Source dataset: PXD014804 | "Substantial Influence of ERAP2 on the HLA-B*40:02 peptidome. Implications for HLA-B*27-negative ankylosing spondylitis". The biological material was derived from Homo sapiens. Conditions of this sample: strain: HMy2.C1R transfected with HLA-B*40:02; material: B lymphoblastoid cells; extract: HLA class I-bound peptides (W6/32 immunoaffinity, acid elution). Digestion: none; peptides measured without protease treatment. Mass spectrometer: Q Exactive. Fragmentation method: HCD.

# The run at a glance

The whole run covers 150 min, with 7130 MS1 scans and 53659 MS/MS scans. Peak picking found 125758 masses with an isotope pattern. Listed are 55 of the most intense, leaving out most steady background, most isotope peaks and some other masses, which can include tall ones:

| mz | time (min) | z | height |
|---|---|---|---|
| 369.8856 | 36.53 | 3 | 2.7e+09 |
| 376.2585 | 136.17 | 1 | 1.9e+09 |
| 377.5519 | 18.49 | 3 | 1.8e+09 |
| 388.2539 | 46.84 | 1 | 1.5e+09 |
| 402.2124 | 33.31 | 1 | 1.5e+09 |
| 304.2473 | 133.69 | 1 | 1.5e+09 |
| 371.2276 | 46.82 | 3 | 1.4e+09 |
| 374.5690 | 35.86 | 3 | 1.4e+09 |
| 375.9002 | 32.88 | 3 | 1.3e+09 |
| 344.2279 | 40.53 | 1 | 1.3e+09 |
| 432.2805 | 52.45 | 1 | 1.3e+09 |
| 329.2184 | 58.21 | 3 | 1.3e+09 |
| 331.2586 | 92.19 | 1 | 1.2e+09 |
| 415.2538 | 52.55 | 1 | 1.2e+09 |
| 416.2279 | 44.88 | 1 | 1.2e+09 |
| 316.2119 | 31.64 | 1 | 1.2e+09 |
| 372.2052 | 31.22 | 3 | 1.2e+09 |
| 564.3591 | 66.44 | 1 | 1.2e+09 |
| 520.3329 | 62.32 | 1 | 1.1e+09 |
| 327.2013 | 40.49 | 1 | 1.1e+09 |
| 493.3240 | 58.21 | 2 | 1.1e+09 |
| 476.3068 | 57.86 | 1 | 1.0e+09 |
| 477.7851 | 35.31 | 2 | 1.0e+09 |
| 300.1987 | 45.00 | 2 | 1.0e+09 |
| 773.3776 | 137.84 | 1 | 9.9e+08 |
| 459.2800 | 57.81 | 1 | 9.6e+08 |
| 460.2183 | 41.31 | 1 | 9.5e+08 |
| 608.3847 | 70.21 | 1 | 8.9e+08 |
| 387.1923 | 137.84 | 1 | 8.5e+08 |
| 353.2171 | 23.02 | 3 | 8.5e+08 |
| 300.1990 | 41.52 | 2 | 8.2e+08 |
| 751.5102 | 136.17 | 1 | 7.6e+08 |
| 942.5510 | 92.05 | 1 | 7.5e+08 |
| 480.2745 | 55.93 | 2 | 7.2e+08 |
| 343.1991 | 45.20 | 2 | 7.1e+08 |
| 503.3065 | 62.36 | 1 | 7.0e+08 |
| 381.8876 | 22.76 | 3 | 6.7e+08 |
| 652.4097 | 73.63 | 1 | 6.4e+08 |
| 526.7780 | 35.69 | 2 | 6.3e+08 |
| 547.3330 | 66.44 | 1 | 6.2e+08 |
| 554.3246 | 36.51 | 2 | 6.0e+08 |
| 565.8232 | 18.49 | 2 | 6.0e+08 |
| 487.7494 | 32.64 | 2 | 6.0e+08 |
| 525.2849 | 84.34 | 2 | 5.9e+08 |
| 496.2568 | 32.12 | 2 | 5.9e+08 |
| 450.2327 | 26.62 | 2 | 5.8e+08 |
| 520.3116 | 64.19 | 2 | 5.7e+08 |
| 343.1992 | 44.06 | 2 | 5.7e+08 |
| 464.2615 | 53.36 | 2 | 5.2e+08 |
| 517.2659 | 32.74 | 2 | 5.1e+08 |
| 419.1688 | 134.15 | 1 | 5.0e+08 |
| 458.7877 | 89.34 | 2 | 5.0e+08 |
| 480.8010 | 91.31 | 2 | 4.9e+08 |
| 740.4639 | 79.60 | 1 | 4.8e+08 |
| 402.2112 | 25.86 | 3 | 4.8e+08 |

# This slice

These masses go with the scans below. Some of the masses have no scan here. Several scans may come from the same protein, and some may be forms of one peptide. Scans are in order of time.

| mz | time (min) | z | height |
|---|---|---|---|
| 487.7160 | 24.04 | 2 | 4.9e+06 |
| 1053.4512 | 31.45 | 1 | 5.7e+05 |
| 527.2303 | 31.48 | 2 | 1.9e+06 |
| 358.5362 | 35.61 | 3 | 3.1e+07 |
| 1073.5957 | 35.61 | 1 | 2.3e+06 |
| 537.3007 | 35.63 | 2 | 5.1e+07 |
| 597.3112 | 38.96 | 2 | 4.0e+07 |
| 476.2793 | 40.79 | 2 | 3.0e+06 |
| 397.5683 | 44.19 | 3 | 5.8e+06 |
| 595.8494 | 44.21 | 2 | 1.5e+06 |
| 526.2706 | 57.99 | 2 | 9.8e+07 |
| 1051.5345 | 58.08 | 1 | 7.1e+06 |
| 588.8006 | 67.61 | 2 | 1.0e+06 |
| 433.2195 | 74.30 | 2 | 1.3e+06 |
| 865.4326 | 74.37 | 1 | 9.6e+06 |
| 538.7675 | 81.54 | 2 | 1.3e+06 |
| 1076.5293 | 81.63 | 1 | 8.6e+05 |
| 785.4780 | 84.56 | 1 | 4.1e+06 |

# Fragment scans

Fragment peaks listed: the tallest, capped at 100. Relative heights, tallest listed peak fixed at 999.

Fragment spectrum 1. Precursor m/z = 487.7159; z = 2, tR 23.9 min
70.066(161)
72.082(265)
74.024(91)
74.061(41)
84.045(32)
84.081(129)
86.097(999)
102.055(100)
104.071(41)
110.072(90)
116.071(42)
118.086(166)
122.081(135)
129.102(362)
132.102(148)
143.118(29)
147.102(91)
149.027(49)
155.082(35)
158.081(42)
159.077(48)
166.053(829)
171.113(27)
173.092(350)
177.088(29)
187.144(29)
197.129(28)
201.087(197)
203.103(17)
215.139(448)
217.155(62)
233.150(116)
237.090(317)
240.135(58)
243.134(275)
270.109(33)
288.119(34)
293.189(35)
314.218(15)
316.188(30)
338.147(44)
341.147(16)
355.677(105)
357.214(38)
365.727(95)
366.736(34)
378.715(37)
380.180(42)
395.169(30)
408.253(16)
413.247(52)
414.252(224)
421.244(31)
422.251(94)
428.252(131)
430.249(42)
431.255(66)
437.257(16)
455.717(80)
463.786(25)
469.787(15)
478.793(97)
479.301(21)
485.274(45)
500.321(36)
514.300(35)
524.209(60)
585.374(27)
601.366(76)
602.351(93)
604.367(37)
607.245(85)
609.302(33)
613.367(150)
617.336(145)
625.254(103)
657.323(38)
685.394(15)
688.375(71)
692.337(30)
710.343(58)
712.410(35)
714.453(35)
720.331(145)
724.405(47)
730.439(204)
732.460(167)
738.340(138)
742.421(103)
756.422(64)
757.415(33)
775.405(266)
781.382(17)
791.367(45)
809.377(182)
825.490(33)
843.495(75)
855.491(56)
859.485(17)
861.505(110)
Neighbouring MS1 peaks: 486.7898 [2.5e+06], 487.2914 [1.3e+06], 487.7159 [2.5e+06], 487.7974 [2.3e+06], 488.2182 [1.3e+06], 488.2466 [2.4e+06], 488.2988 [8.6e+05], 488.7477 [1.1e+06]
Annotation: 166.053 -> y1 +M(ox), 237.090 -> y2 +A, 201.087 -> b2 +AE, 338.147 -> b3 +H, 395.169 -> b4 +G, 524.209 -> b5 +E, 625.254 -> b6 +T, 738.340 -> b7 +L, 809.377 -> b8 +A, 607.245 -> b6-H2O, 720.331 -> b7-H2O, 791.367 -> b8-H2O, 173.092 -> a2, 710.343 -> a7, 781.382 -> a8, 455.717 -> precursor-CH4SO++, 270.109 -> int GET-H2O, 288.119 -> int GET, 74.061 -> imm(T), 84.045 -> imm(E-H2O), 86.097 -> imm(L/I), 102.055 -> imm(E), 110.072 -> imm(H)
What it could be: {"AEHGETLAM(ox)": "almost certain"}

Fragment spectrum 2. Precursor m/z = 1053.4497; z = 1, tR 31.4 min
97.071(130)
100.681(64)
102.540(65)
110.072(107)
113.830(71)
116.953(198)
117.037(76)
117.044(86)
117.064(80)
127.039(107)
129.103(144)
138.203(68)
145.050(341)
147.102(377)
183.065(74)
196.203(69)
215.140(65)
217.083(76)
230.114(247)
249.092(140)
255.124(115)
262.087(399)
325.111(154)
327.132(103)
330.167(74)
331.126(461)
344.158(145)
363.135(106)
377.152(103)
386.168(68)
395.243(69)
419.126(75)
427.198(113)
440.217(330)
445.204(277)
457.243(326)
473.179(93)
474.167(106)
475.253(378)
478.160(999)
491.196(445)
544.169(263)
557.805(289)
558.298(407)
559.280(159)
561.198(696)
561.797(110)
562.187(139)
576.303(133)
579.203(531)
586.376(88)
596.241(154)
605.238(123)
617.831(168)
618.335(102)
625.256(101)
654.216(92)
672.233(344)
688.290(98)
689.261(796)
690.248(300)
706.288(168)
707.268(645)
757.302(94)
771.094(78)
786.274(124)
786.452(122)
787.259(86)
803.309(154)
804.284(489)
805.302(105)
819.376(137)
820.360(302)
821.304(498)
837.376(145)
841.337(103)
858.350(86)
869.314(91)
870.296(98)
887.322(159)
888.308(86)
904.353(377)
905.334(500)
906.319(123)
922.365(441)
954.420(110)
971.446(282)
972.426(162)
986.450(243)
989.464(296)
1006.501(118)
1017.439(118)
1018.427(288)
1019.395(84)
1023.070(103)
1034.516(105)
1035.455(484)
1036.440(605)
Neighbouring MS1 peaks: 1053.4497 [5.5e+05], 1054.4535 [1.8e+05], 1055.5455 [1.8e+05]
Annotation: 475.253 -> y4, 576.303 -> y5 +T, 837.376 -> y7 +NM(ox), 217.083 -> b2 +SE, 331.126 -> b3 +N, 478.160 -> b4 +M(ox), 579.203 -> b5 +T, 707.268 -> b6 +Q, 821.304 -> b7 +N, 922.365 -> b8 +T, 215.140 -> y2-H2O, 457.243 -> y4-H2O, 558.298 -> y5-H2O, 559.280 -> y5-NH3, 819.376 -> y7-H2O, 820.360 -> y7-NH3, 561.198 -> b5-H2O, 562.187 -> b5-NH3, 689.261 -> b6-H2O, 690.248 -> b6-NH3, 803.309 -> b7-H2O, 804.284 -> b7-NH3, 904.353 -> b8-H2O, 905.334 -> b8-NH3, 1035.455 -> precursor-H2O, 1036.440 -> precursor-NH3, 230.114 -> int TQ, 249.092 -> int M(ox)T, 262.087 -> int NM(ox), 344.158 -> int TQN, 363.135 -> int NM(ox)T, 377.152 -> int M(ox)TQ, 445.204 -> int TQNT, 491.196 -> int NM(ox)TQ
What it could be: {"SENM(ox)TQNTL": "almost certain"}

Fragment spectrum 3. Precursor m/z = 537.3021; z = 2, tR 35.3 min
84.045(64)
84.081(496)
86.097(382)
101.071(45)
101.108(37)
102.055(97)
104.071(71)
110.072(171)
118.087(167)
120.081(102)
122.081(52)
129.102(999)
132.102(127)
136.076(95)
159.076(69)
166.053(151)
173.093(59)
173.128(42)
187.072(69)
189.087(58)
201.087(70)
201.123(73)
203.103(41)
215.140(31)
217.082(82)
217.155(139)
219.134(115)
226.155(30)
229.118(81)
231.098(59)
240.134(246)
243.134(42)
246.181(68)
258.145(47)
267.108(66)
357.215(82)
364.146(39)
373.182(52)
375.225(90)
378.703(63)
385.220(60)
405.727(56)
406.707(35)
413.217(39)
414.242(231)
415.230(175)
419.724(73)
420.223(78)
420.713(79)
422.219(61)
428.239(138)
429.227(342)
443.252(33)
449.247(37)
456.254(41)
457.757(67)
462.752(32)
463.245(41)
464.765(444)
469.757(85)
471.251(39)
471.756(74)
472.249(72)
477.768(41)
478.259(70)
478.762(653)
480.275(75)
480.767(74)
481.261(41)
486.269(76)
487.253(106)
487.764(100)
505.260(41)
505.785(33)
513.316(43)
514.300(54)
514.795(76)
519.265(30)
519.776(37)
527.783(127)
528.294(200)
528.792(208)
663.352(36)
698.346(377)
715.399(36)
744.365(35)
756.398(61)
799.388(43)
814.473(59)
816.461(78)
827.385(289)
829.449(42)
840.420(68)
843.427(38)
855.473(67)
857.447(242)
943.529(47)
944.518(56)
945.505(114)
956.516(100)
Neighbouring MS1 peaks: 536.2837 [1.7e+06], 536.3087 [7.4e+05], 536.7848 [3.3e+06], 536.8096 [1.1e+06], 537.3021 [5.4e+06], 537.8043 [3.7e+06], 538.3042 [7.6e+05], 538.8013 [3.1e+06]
Annotation: 118.087 -> y1 +V, 217.155 -> y2 +V, 816.461 -> y7, 945.505 -> y8 +E, 258.145 -> b2 +KE, 528.294 -> b4 +NR, 744.365 -> b6 +ES, 857.447 -> b7 +L, 429.227 -> b7++, 956.516 -> b8 +V, 478.762 -> b8++, 240.134 -> b2-H2O, 840.420 -> b7-NH3, 420.223 -> b7-H2O++, 420.713 -> b7-NH3++, 469.757 -> b8-H2O++, 101.108 -> a1, 829.449 -> a7, 528.792 -> precursor-NH3++, 373.182 -> int RES, 486.269 -> int RESL, 84.045 -> imm(E-H2O), 84.081 -> imm(K-NH3), 86.097 -> imm(L/I), 102.055 -> imm(E)
What it could be: {"KENRESLVV": "almost certain"}

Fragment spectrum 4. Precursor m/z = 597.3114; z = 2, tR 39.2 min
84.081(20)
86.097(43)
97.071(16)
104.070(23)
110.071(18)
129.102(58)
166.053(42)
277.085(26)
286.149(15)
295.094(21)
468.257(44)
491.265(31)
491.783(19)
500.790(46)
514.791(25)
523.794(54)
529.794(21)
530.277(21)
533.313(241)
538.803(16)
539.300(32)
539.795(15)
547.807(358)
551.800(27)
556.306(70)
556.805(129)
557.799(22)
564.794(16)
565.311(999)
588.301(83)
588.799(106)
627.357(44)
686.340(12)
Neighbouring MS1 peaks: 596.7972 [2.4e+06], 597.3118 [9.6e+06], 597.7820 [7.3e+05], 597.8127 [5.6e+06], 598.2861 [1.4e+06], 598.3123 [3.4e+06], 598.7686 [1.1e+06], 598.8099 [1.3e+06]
Annotation: 565.311 -> y4, 588.301 -> precursor-H2O++, 588.799 -> precursor-NH3++, 84.081 -> imm(K-NH3), 86.097 -> imm(L/I)
What it could be: {"KEEELYRNL": "about even"}

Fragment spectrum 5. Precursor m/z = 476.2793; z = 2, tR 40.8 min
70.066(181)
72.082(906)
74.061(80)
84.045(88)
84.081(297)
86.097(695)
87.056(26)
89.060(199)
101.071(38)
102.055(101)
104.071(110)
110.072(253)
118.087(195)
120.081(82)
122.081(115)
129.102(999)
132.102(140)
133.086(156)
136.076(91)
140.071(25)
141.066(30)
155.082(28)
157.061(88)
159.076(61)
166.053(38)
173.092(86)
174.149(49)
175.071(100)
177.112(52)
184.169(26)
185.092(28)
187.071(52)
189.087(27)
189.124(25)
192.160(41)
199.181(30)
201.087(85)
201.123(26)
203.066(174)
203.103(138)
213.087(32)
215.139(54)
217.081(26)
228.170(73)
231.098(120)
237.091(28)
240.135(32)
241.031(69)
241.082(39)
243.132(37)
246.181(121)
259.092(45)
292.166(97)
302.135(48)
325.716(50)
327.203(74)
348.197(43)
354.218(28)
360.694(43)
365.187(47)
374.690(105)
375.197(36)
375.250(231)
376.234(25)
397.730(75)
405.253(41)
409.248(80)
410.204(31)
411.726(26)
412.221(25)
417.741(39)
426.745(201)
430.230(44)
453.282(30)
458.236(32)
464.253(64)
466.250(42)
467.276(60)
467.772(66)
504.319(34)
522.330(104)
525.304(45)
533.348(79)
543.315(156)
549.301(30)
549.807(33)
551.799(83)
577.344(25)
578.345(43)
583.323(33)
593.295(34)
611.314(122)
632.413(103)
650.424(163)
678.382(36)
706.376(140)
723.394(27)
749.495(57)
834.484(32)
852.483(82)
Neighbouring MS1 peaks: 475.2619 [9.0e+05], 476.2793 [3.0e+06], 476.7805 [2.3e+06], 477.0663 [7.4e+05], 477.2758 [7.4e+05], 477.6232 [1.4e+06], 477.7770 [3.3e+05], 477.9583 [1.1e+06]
Annotation: 118.087 -> y1 +V, 246.181 -> y2 +K, 409.248 -> y3 +Y, 522.330 -> y4 +I, 650.424 -> y5 +K, 325.716 -> y5++, 749.495 -> y6 +V, 375.250 -> y6++, 203.066 -> b2 +SD, 302.135 -> b3 +V, 430.230 -> b4 +K, 543.315 -> b5 +I, 706.376 -> b6 +Y, 417.741 -> b7++ +K, 228.170 -> y2-H2O, 504.319 -> y4-H2O, 412.221 -> b4-H2O, 525.304 -> b5-H2O, 175.071 -> a2, 678.382 -> a6, 467.276 -> precursor-H2O++, 405.253 -> int KIY, 533.348 -> int KIYK, 72.082 -> imm(V), 84.081 -> imm(K-NH3), 86.097 -> imm(L/I), 136.076 -> imm(Y)
What it could be: {"SDVKIYKV": "almost certain"}

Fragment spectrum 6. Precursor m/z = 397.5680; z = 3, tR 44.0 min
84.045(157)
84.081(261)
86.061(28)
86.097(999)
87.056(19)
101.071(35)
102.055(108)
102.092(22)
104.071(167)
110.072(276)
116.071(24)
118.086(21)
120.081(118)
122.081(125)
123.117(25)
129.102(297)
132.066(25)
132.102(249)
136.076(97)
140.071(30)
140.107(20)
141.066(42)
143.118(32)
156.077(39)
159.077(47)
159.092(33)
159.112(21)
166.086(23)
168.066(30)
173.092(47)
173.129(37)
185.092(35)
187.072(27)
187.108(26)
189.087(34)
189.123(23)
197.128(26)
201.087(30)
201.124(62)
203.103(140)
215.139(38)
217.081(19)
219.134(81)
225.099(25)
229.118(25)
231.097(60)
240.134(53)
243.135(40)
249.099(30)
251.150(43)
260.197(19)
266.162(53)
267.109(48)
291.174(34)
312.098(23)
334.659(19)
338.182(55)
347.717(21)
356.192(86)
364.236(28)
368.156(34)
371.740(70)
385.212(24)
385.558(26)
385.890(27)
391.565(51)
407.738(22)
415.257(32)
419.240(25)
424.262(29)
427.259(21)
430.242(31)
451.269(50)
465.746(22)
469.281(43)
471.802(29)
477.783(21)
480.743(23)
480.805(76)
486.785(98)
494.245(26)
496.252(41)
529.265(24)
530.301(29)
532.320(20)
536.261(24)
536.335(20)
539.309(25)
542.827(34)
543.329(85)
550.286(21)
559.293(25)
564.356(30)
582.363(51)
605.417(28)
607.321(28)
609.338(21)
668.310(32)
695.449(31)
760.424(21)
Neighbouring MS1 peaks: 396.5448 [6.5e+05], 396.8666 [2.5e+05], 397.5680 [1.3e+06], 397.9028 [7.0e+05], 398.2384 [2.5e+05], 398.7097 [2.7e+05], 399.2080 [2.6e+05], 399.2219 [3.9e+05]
Annotation: 132.102 -> y1 +L, 219.134 -> y2 +S, 356.192 -> y3 +H, 469.281 -> y4 +I, 582.363 -> y5 +L, 695.449 -> y6 +I, 480.805 -> y8++ +HK, 231.097 -> b2 +TE, 368.156 -> b3 +H, 496.252 -> b4 +K, 609.338 -> b5 +I, 486.785 -> b8++ +LIH, 530.301 -> b9++ +S, 201.124 -> y2-H2O, 338.182 -> y3-H2O, 451.269 -> y4-H2O, 564.356 -> y5-H2O, 471.802 -> y8-H2O++, 477.783 -> b8-H2O++, 203.103 -> a2, 391.565 -> precursor-H2O+++, 225.099 -> int HS, 249.099 -> int EH-H2O, 251.150 -> int IH, 266.162 -> int HK, 267.109 -> int EH, 364.236 -> int LIH, 84.045 -> imm(E-H2O), 84.081 -> imm(K-NH3), 86.097 -> imm(L/I), 102.055 -> imm(E), 110.072 -> imm(H)
What it could be: {"TEHKILIHSL": "almost certain"}

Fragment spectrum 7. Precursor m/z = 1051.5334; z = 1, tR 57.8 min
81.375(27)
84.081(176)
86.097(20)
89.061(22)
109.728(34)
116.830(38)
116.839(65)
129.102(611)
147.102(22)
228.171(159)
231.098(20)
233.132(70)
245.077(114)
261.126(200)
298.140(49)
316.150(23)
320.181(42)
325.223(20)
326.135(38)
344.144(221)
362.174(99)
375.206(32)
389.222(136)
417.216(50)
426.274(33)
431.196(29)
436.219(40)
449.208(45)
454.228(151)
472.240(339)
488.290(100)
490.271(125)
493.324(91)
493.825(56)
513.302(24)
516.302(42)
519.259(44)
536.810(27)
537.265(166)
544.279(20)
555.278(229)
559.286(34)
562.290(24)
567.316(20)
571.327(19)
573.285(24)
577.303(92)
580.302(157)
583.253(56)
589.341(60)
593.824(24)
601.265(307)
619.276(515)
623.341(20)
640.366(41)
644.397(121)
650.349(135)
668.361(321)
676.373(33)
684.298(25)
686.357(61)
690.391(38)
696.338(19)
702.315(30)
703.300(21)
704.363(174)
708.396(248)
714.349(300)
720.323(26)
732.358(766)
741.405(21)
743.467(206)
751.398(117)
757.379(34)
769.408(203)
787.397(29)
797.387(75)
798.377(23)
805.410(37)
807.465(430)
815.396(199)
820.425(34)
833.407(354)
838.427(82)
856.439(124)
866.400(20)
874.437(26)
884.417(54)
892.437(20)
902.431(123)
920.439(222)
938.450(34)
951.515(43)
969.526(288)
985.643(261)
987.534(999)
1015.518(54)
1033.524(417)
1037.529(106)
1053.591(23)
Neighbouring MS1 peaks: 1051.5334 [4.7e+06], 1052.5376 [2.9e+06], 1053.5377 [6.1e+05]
Annotation: 320.181 -> y3 +TSL, 580.302 -> y5 +M(ox)I, 708.396 -> y6 +K, 807.465 -> y7 +V, 245.077 -> b2 +ED, 344.144 -> b3 +V, 472.240 -> b4 +K, 619.276 -> b5 +M(ox), 732.358 -> b6 +I, 833.407 -> b7 +T, 920.439 -> b8 +S, 516.302 -> y5-CH4SO, 562.290 -> y5-H2O, 644.397 -> y6-CH4SO, 690.391 -> y6-H2O, 743.467 -> y7-CH4SO, 454.228 -> b4-H2O, 555.278 -> b5-CH4SO, 601.265 -> b5-H2O, 668.361 -> b6-CH4SO, 714.349 -> b6-H2O, 769.408 -> b7-CH4SO, 815.396 -> b7-H2O, 856.439 -> b8-CH4SO, 902.431 -> b8-H2O, 316.150 -> a3, 704.363 -> a6, 805.410 -> a7, 987.534 -> precursor-CH4SO, 1033.524 -> precursor-H2O, 228.171 -> int VK, 233.132 -> int M(ox)I-CO, 261.126 -> int M(ox)I, 362.174 -> int M(ox)IT, 375.206 -> int VKM(ox), 389.222 -> int KM(ox)I, 449.208 -> int M(ox)ITS, 488.290 -> int VKM(ox)I, 490.271 -> int KM(ox)IT, 84.081 -> imm(K-NH3), 86.097 -> imm(L/I)
What it could be: {"EDVKM(ox)ITSL": "almost certain"}

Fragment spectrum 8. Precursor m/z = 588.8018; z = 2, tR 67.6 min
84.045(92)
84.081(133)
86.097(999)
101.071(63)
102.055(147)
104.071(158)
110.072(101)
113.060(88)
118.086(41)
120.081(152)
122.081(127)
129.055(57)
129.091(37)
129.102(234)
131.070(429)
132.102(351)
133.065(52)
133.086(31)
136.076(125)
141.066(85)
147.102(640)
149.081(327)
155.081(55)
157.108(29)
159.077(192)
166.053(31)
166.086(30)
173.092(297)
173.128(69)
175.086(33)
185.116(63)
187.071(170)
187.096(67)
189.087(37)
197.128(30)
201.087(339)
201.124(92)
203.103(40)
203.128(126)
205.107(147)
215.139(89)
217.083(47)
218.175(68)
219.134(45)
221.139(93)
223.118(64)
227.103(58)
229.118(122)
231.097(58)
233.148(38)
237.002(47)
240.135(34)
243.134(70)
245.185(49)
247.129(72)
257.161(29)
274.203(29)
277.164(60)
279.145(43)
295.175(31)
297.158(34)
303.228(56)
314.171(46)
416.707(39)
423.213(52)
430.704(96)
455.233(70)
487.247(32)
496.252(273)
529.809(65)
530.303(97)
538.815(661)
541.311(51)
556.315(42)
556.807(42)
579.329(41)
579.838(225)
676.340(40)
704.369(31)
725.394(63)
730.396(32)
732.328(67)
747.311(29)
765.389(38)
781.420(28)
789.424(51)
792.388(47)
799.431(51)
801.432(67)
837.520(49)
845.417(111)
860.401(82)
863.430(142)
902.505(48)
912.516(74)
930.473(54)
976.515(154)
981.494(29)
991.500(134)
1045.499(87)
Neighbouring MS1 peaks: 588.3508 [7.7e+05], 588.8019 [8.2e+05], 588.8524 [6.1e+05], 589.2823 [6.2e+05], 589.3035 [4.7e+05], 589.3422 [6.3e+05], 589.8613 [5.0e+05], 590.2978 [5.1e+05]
Annotation: 132.102 -> y1 +L, 247.129 -> y2 +D, 792.388 -> y6, 863.430 -> y7 +A, 976.515 -> y8 +I, 201.087 -> b2 +AE, 314.171 -> b3 +I, 541.311 -> b5 +AR, 801.432 -> b7 +LM(ox), 930.473 -> b8 +E, 1045.499 -> b9 +D, 229.118 -> y2-H2O, 799.431 -> y7-CH4SO, 845.417 -> y7-H2O, 423.213 -> y7-H2O++, 912.516 -> y8-CH4SO, 981.494 -> b9-CH4SO, 173.092 -> a2, 84.045 -> imm(E-H2O), 86.097 -> imm(L/I), 102.055 -> imm(E)
What it could be: {"AEIARLM(ox)EDL": "almost certain"}

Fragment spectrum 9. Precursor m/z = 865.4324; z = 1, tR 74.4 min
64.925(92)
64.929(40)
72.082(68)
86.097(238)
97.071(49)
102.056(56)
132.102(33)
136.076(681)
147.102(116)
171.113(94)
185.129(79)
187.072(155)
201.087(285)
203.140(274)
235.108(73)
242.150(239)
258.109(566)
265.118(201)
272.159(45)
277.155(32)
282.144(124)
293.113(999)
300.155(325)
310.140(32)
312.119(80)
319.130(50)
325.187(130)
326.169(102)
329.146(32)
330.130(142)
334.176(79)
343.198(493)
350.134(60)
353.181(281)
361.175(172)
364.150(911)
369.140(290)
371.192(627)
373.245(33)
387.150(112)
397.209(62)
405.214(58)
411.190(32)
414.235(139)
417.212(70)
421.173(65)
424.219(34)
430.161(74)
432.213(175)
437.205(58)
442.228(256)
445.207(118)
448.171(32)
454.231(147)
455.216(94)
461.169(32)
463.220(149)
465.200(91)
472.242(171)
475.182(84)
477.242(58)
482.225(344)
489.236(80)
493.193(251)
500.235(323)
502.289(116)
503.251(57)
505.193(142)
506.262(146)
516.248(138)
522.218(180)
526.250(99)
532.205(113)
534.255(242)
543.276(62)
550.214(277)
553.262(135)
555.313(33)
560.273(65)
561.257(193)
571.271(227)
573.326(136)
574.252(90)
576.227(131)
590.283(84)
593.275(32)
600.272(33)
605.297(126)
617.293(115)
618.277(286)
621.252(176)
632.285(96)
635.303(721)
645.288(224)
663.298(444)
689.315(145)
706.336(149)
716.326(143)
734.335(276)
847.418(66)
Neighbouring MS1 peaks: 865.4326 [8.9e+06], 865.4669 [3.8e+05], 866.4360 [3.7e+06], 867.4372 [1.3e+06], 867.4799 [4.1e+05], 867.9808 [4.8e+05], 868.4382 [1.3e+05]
Annotation: 132.102 -> y1 +L, 203.140 -> y2 +A, 373.245 -> y4 +GL, 502.289 -> y5 +E, 573.326 -> y6 +A, 293.113 -> b2 +YE, 364.150 -> b3 +A, 493.193 -> b4 +E, 550.214 -> b5 +G, 663.298 -> b6 +L, 734.335 -> b7 +A, 185.129 -> y2-H2O, 555.313 -> y6-H2O, 475.182 -> b4-H2O, 532.205 -> b5-H2O, 645.288 -> b6-H2O, 716.326 -> b7-H2O, 265.118 -> a2, 465.200 -> a4, 522.218 -> a5, 635.303 -> a6, 706.336 -> a7, 847.418 -> precursor-H2O, 242.150 -> int GLA, 258.109 -> int AEG, 282.144 -> int EGL-H2O, 300.155 -> int EGL, 312.119 -> int EAE-H2O, 330.130 -> int EAE, 371.192 -> int AEGL, 387.150 -> int EAEG, 86.097 -> imm(L/I), 102.056 -> imm(E), 136.076 -> imm(Y)
What it could be: {"YEAEGLAL": "almost certain"}

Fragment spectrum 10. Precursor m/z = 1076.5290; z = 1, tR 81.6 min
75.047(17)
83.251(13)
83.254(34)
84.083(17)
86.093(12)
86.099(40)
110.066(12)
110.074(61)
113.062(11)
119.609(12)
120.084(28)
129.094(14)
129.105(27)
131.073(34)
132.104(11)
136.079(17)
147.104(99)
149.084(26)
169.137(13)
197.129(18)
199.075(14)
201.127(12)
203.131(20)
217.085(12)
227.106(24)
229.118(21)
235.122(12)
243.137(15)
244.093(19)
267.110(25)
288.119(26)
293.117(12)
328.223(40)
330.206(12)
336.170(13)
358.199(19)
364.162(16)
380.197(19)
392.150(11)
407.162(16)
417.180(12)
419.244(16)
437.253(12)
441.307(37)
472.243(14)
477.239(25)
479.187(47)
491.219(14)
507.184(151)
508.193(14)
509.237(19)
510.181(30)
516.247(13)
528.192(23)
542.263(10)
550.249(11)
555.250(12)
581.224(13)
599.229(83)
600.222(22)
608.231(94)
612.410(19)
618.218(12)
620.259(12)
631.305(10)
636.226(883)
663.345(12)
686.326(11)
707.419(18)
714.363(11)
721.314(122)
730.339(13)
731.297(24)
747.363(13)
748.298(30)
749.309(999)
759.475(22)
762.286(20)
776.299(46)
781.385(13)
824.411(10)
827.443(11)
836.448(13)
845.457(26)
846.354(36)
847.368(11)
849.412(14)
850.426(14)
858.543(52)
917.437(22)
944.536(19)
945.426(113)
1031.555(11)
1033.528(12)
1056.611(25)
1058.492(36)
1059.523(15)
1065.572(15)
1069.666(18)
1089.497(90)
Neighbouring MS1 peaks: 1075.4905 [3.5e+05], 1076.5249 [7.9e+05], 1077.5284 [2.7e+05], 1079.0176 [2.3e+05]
Annotation: 132.104 -> y1 +L, 328.223 -> y3 +PV, 441.307 -> y4 +L, 707.419 -> y6 +HE, 836.448 -> y7 +E, 507.184 -> b4, 636.226 -> b5 +E, 749.309 -> b6 +L, 846.354 -> b7 +P, 945.426 -> b8 +V, 618.218 -> b5-H2O, 731.297 -> b6-H2O, 479.187 -> a4, 608.231 -> a5, 721.314 -> a6, 917.437 -> a8, 197.129 -> int PV, 267.110 -> int EH, 509.237 -> int EHEL, 110.074 -> imm(H)
What it could be: {"(pyro)-QEEHELPVL": "almost certain"}

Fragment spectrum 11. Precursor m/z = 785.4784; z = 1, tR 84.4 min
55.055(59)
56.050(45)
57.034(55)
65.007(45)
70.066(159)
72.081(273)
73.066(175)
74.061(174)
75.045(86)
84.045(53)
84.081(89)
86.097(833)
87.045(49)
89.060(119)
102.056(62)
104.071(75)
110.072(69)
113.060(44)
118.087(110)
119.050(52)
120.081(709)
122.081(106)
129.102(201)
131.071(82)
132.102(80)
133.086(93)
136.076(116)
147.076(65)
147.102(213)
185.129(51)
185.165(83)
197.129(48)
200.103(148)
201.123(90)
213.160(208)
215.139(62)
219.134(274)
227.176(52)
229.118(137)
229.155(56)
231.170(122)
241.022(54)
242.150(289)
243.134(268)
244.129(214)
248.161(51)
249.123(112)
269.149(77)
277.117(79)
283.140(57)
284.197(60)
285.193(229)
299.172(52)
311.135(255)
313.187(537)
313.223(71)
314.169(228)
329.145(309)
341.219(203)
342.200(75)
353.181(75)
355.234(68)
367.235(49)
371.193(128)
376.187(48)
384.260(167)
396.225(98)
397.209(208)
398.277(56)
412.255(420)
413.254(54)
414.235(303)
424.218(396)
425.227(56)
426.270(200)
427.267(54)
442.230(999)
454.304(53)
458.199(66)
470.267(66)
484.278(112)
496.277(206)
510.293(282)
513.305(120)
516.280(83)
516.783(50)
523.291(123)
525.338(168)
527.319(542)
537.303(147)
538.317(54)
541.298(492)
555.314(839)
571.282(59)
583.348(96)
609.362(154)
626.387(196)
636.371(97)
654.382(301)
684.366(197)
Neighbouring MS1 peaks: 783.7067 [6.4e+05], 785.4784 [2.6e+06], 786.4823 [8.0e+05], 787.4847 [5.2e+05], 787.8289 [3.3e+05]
Annotation: 132.102 -> y1 +L, 231.170 -> y2 +V, 243.134 -> b2 +LE, 314.169 -> b3 +A, 371.193 -> b4 +G, 442.230 -> b5 +A, 555.314 -> b6 +L, 654.382 -> b7 +V, 213.160 -> y2-H2O, 353.181 -> b4-H2O, 424.218 -> b5-H2O, 537.303 -> b6-H2O, 636.371 -> b7-H2O, 215.139 -> a2, 414.235 -> a5, 527.319 -> a6, 626.387 -> a7, 200.103 -> int AGA, 242.150 -> int GAL, 284.197 -> int ALV, 313.187 -> int AGAL, 329.145 -> int EAGA, 341.219 -> int GALV, 72.081 -> imm(V), 84.045 -> imm(E-H2O), 86.097 -> imm(L/I), 102.056 -> imm(E)
What it could be: {"LEAGALVL": "highly likely"}

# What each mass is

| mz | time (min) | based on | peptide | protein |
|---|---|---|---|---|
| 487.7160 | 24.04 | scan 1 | AEHGETLAM(ox) | NAA16 (or a close relative) |
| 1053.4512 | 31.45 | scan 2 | SENM(ox)TQNTL | DENND4A |
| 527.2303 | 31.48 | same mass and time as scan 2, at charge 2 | SENM(ox)TQNTL | DENND4A |
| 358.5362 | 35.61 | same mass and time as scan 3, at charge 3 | KENRESLVV | MCM2 |
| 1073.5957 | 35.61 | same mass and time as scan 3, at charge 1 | KENRESLVV | MCM2 |
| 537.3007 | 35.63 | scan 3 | KENRESLVV | MCM2 |
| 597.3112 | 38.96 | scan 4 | KEEELYRNL (only a guess) | FAM161A, if the peptide is right |
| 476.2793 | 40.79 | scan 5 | SDVKIYKV | CLP1 |
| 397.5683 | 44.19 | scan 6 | TEHKILIHSL | DENND4A |
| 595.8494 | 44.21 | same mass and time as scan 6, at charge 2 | TEHKILIHSL | DENND4A |
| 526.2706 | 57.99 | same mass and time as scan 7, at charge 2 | EDVKM(ox)ITSL | MCM2 |
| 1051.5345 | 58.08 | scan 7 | EDVKM(ox)ITSL | MCM2 |
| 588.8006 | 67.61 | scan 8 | AEIARLM(ox)EDL | S100A6 |
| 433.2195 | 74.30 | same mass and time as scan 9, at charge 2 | YEAEGLAL | MCM2 |
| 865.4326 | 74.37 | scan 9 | YEAEGLAL | MCM2 |
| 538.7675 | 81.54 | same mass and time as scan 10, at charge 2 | (pyro)-QEEHELPVL | SASH3 |
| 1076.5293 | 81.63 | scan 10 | (pyro)-QEEHELPVL | SASH3 |
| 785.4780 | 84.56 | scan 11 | LEAGALVL | MCM2 (or a close relative) |

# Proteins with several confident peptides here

- Scans 2 and 6: 2 peptides of C-myc promoter-binding protein (DENND4A, Q7Z401). These scans cover residues 148-156 and 414-423 of its 1863 residues.
- Scans 3, 7, 9 and 11: 4 peptides of DNA replication licensing factor MCM2 (MCM2, P49736). These scans cover residues 90-97, 224-232, 459-467 and 571-578 of its 904 residues. 1 of the peptides could also come from a close relative.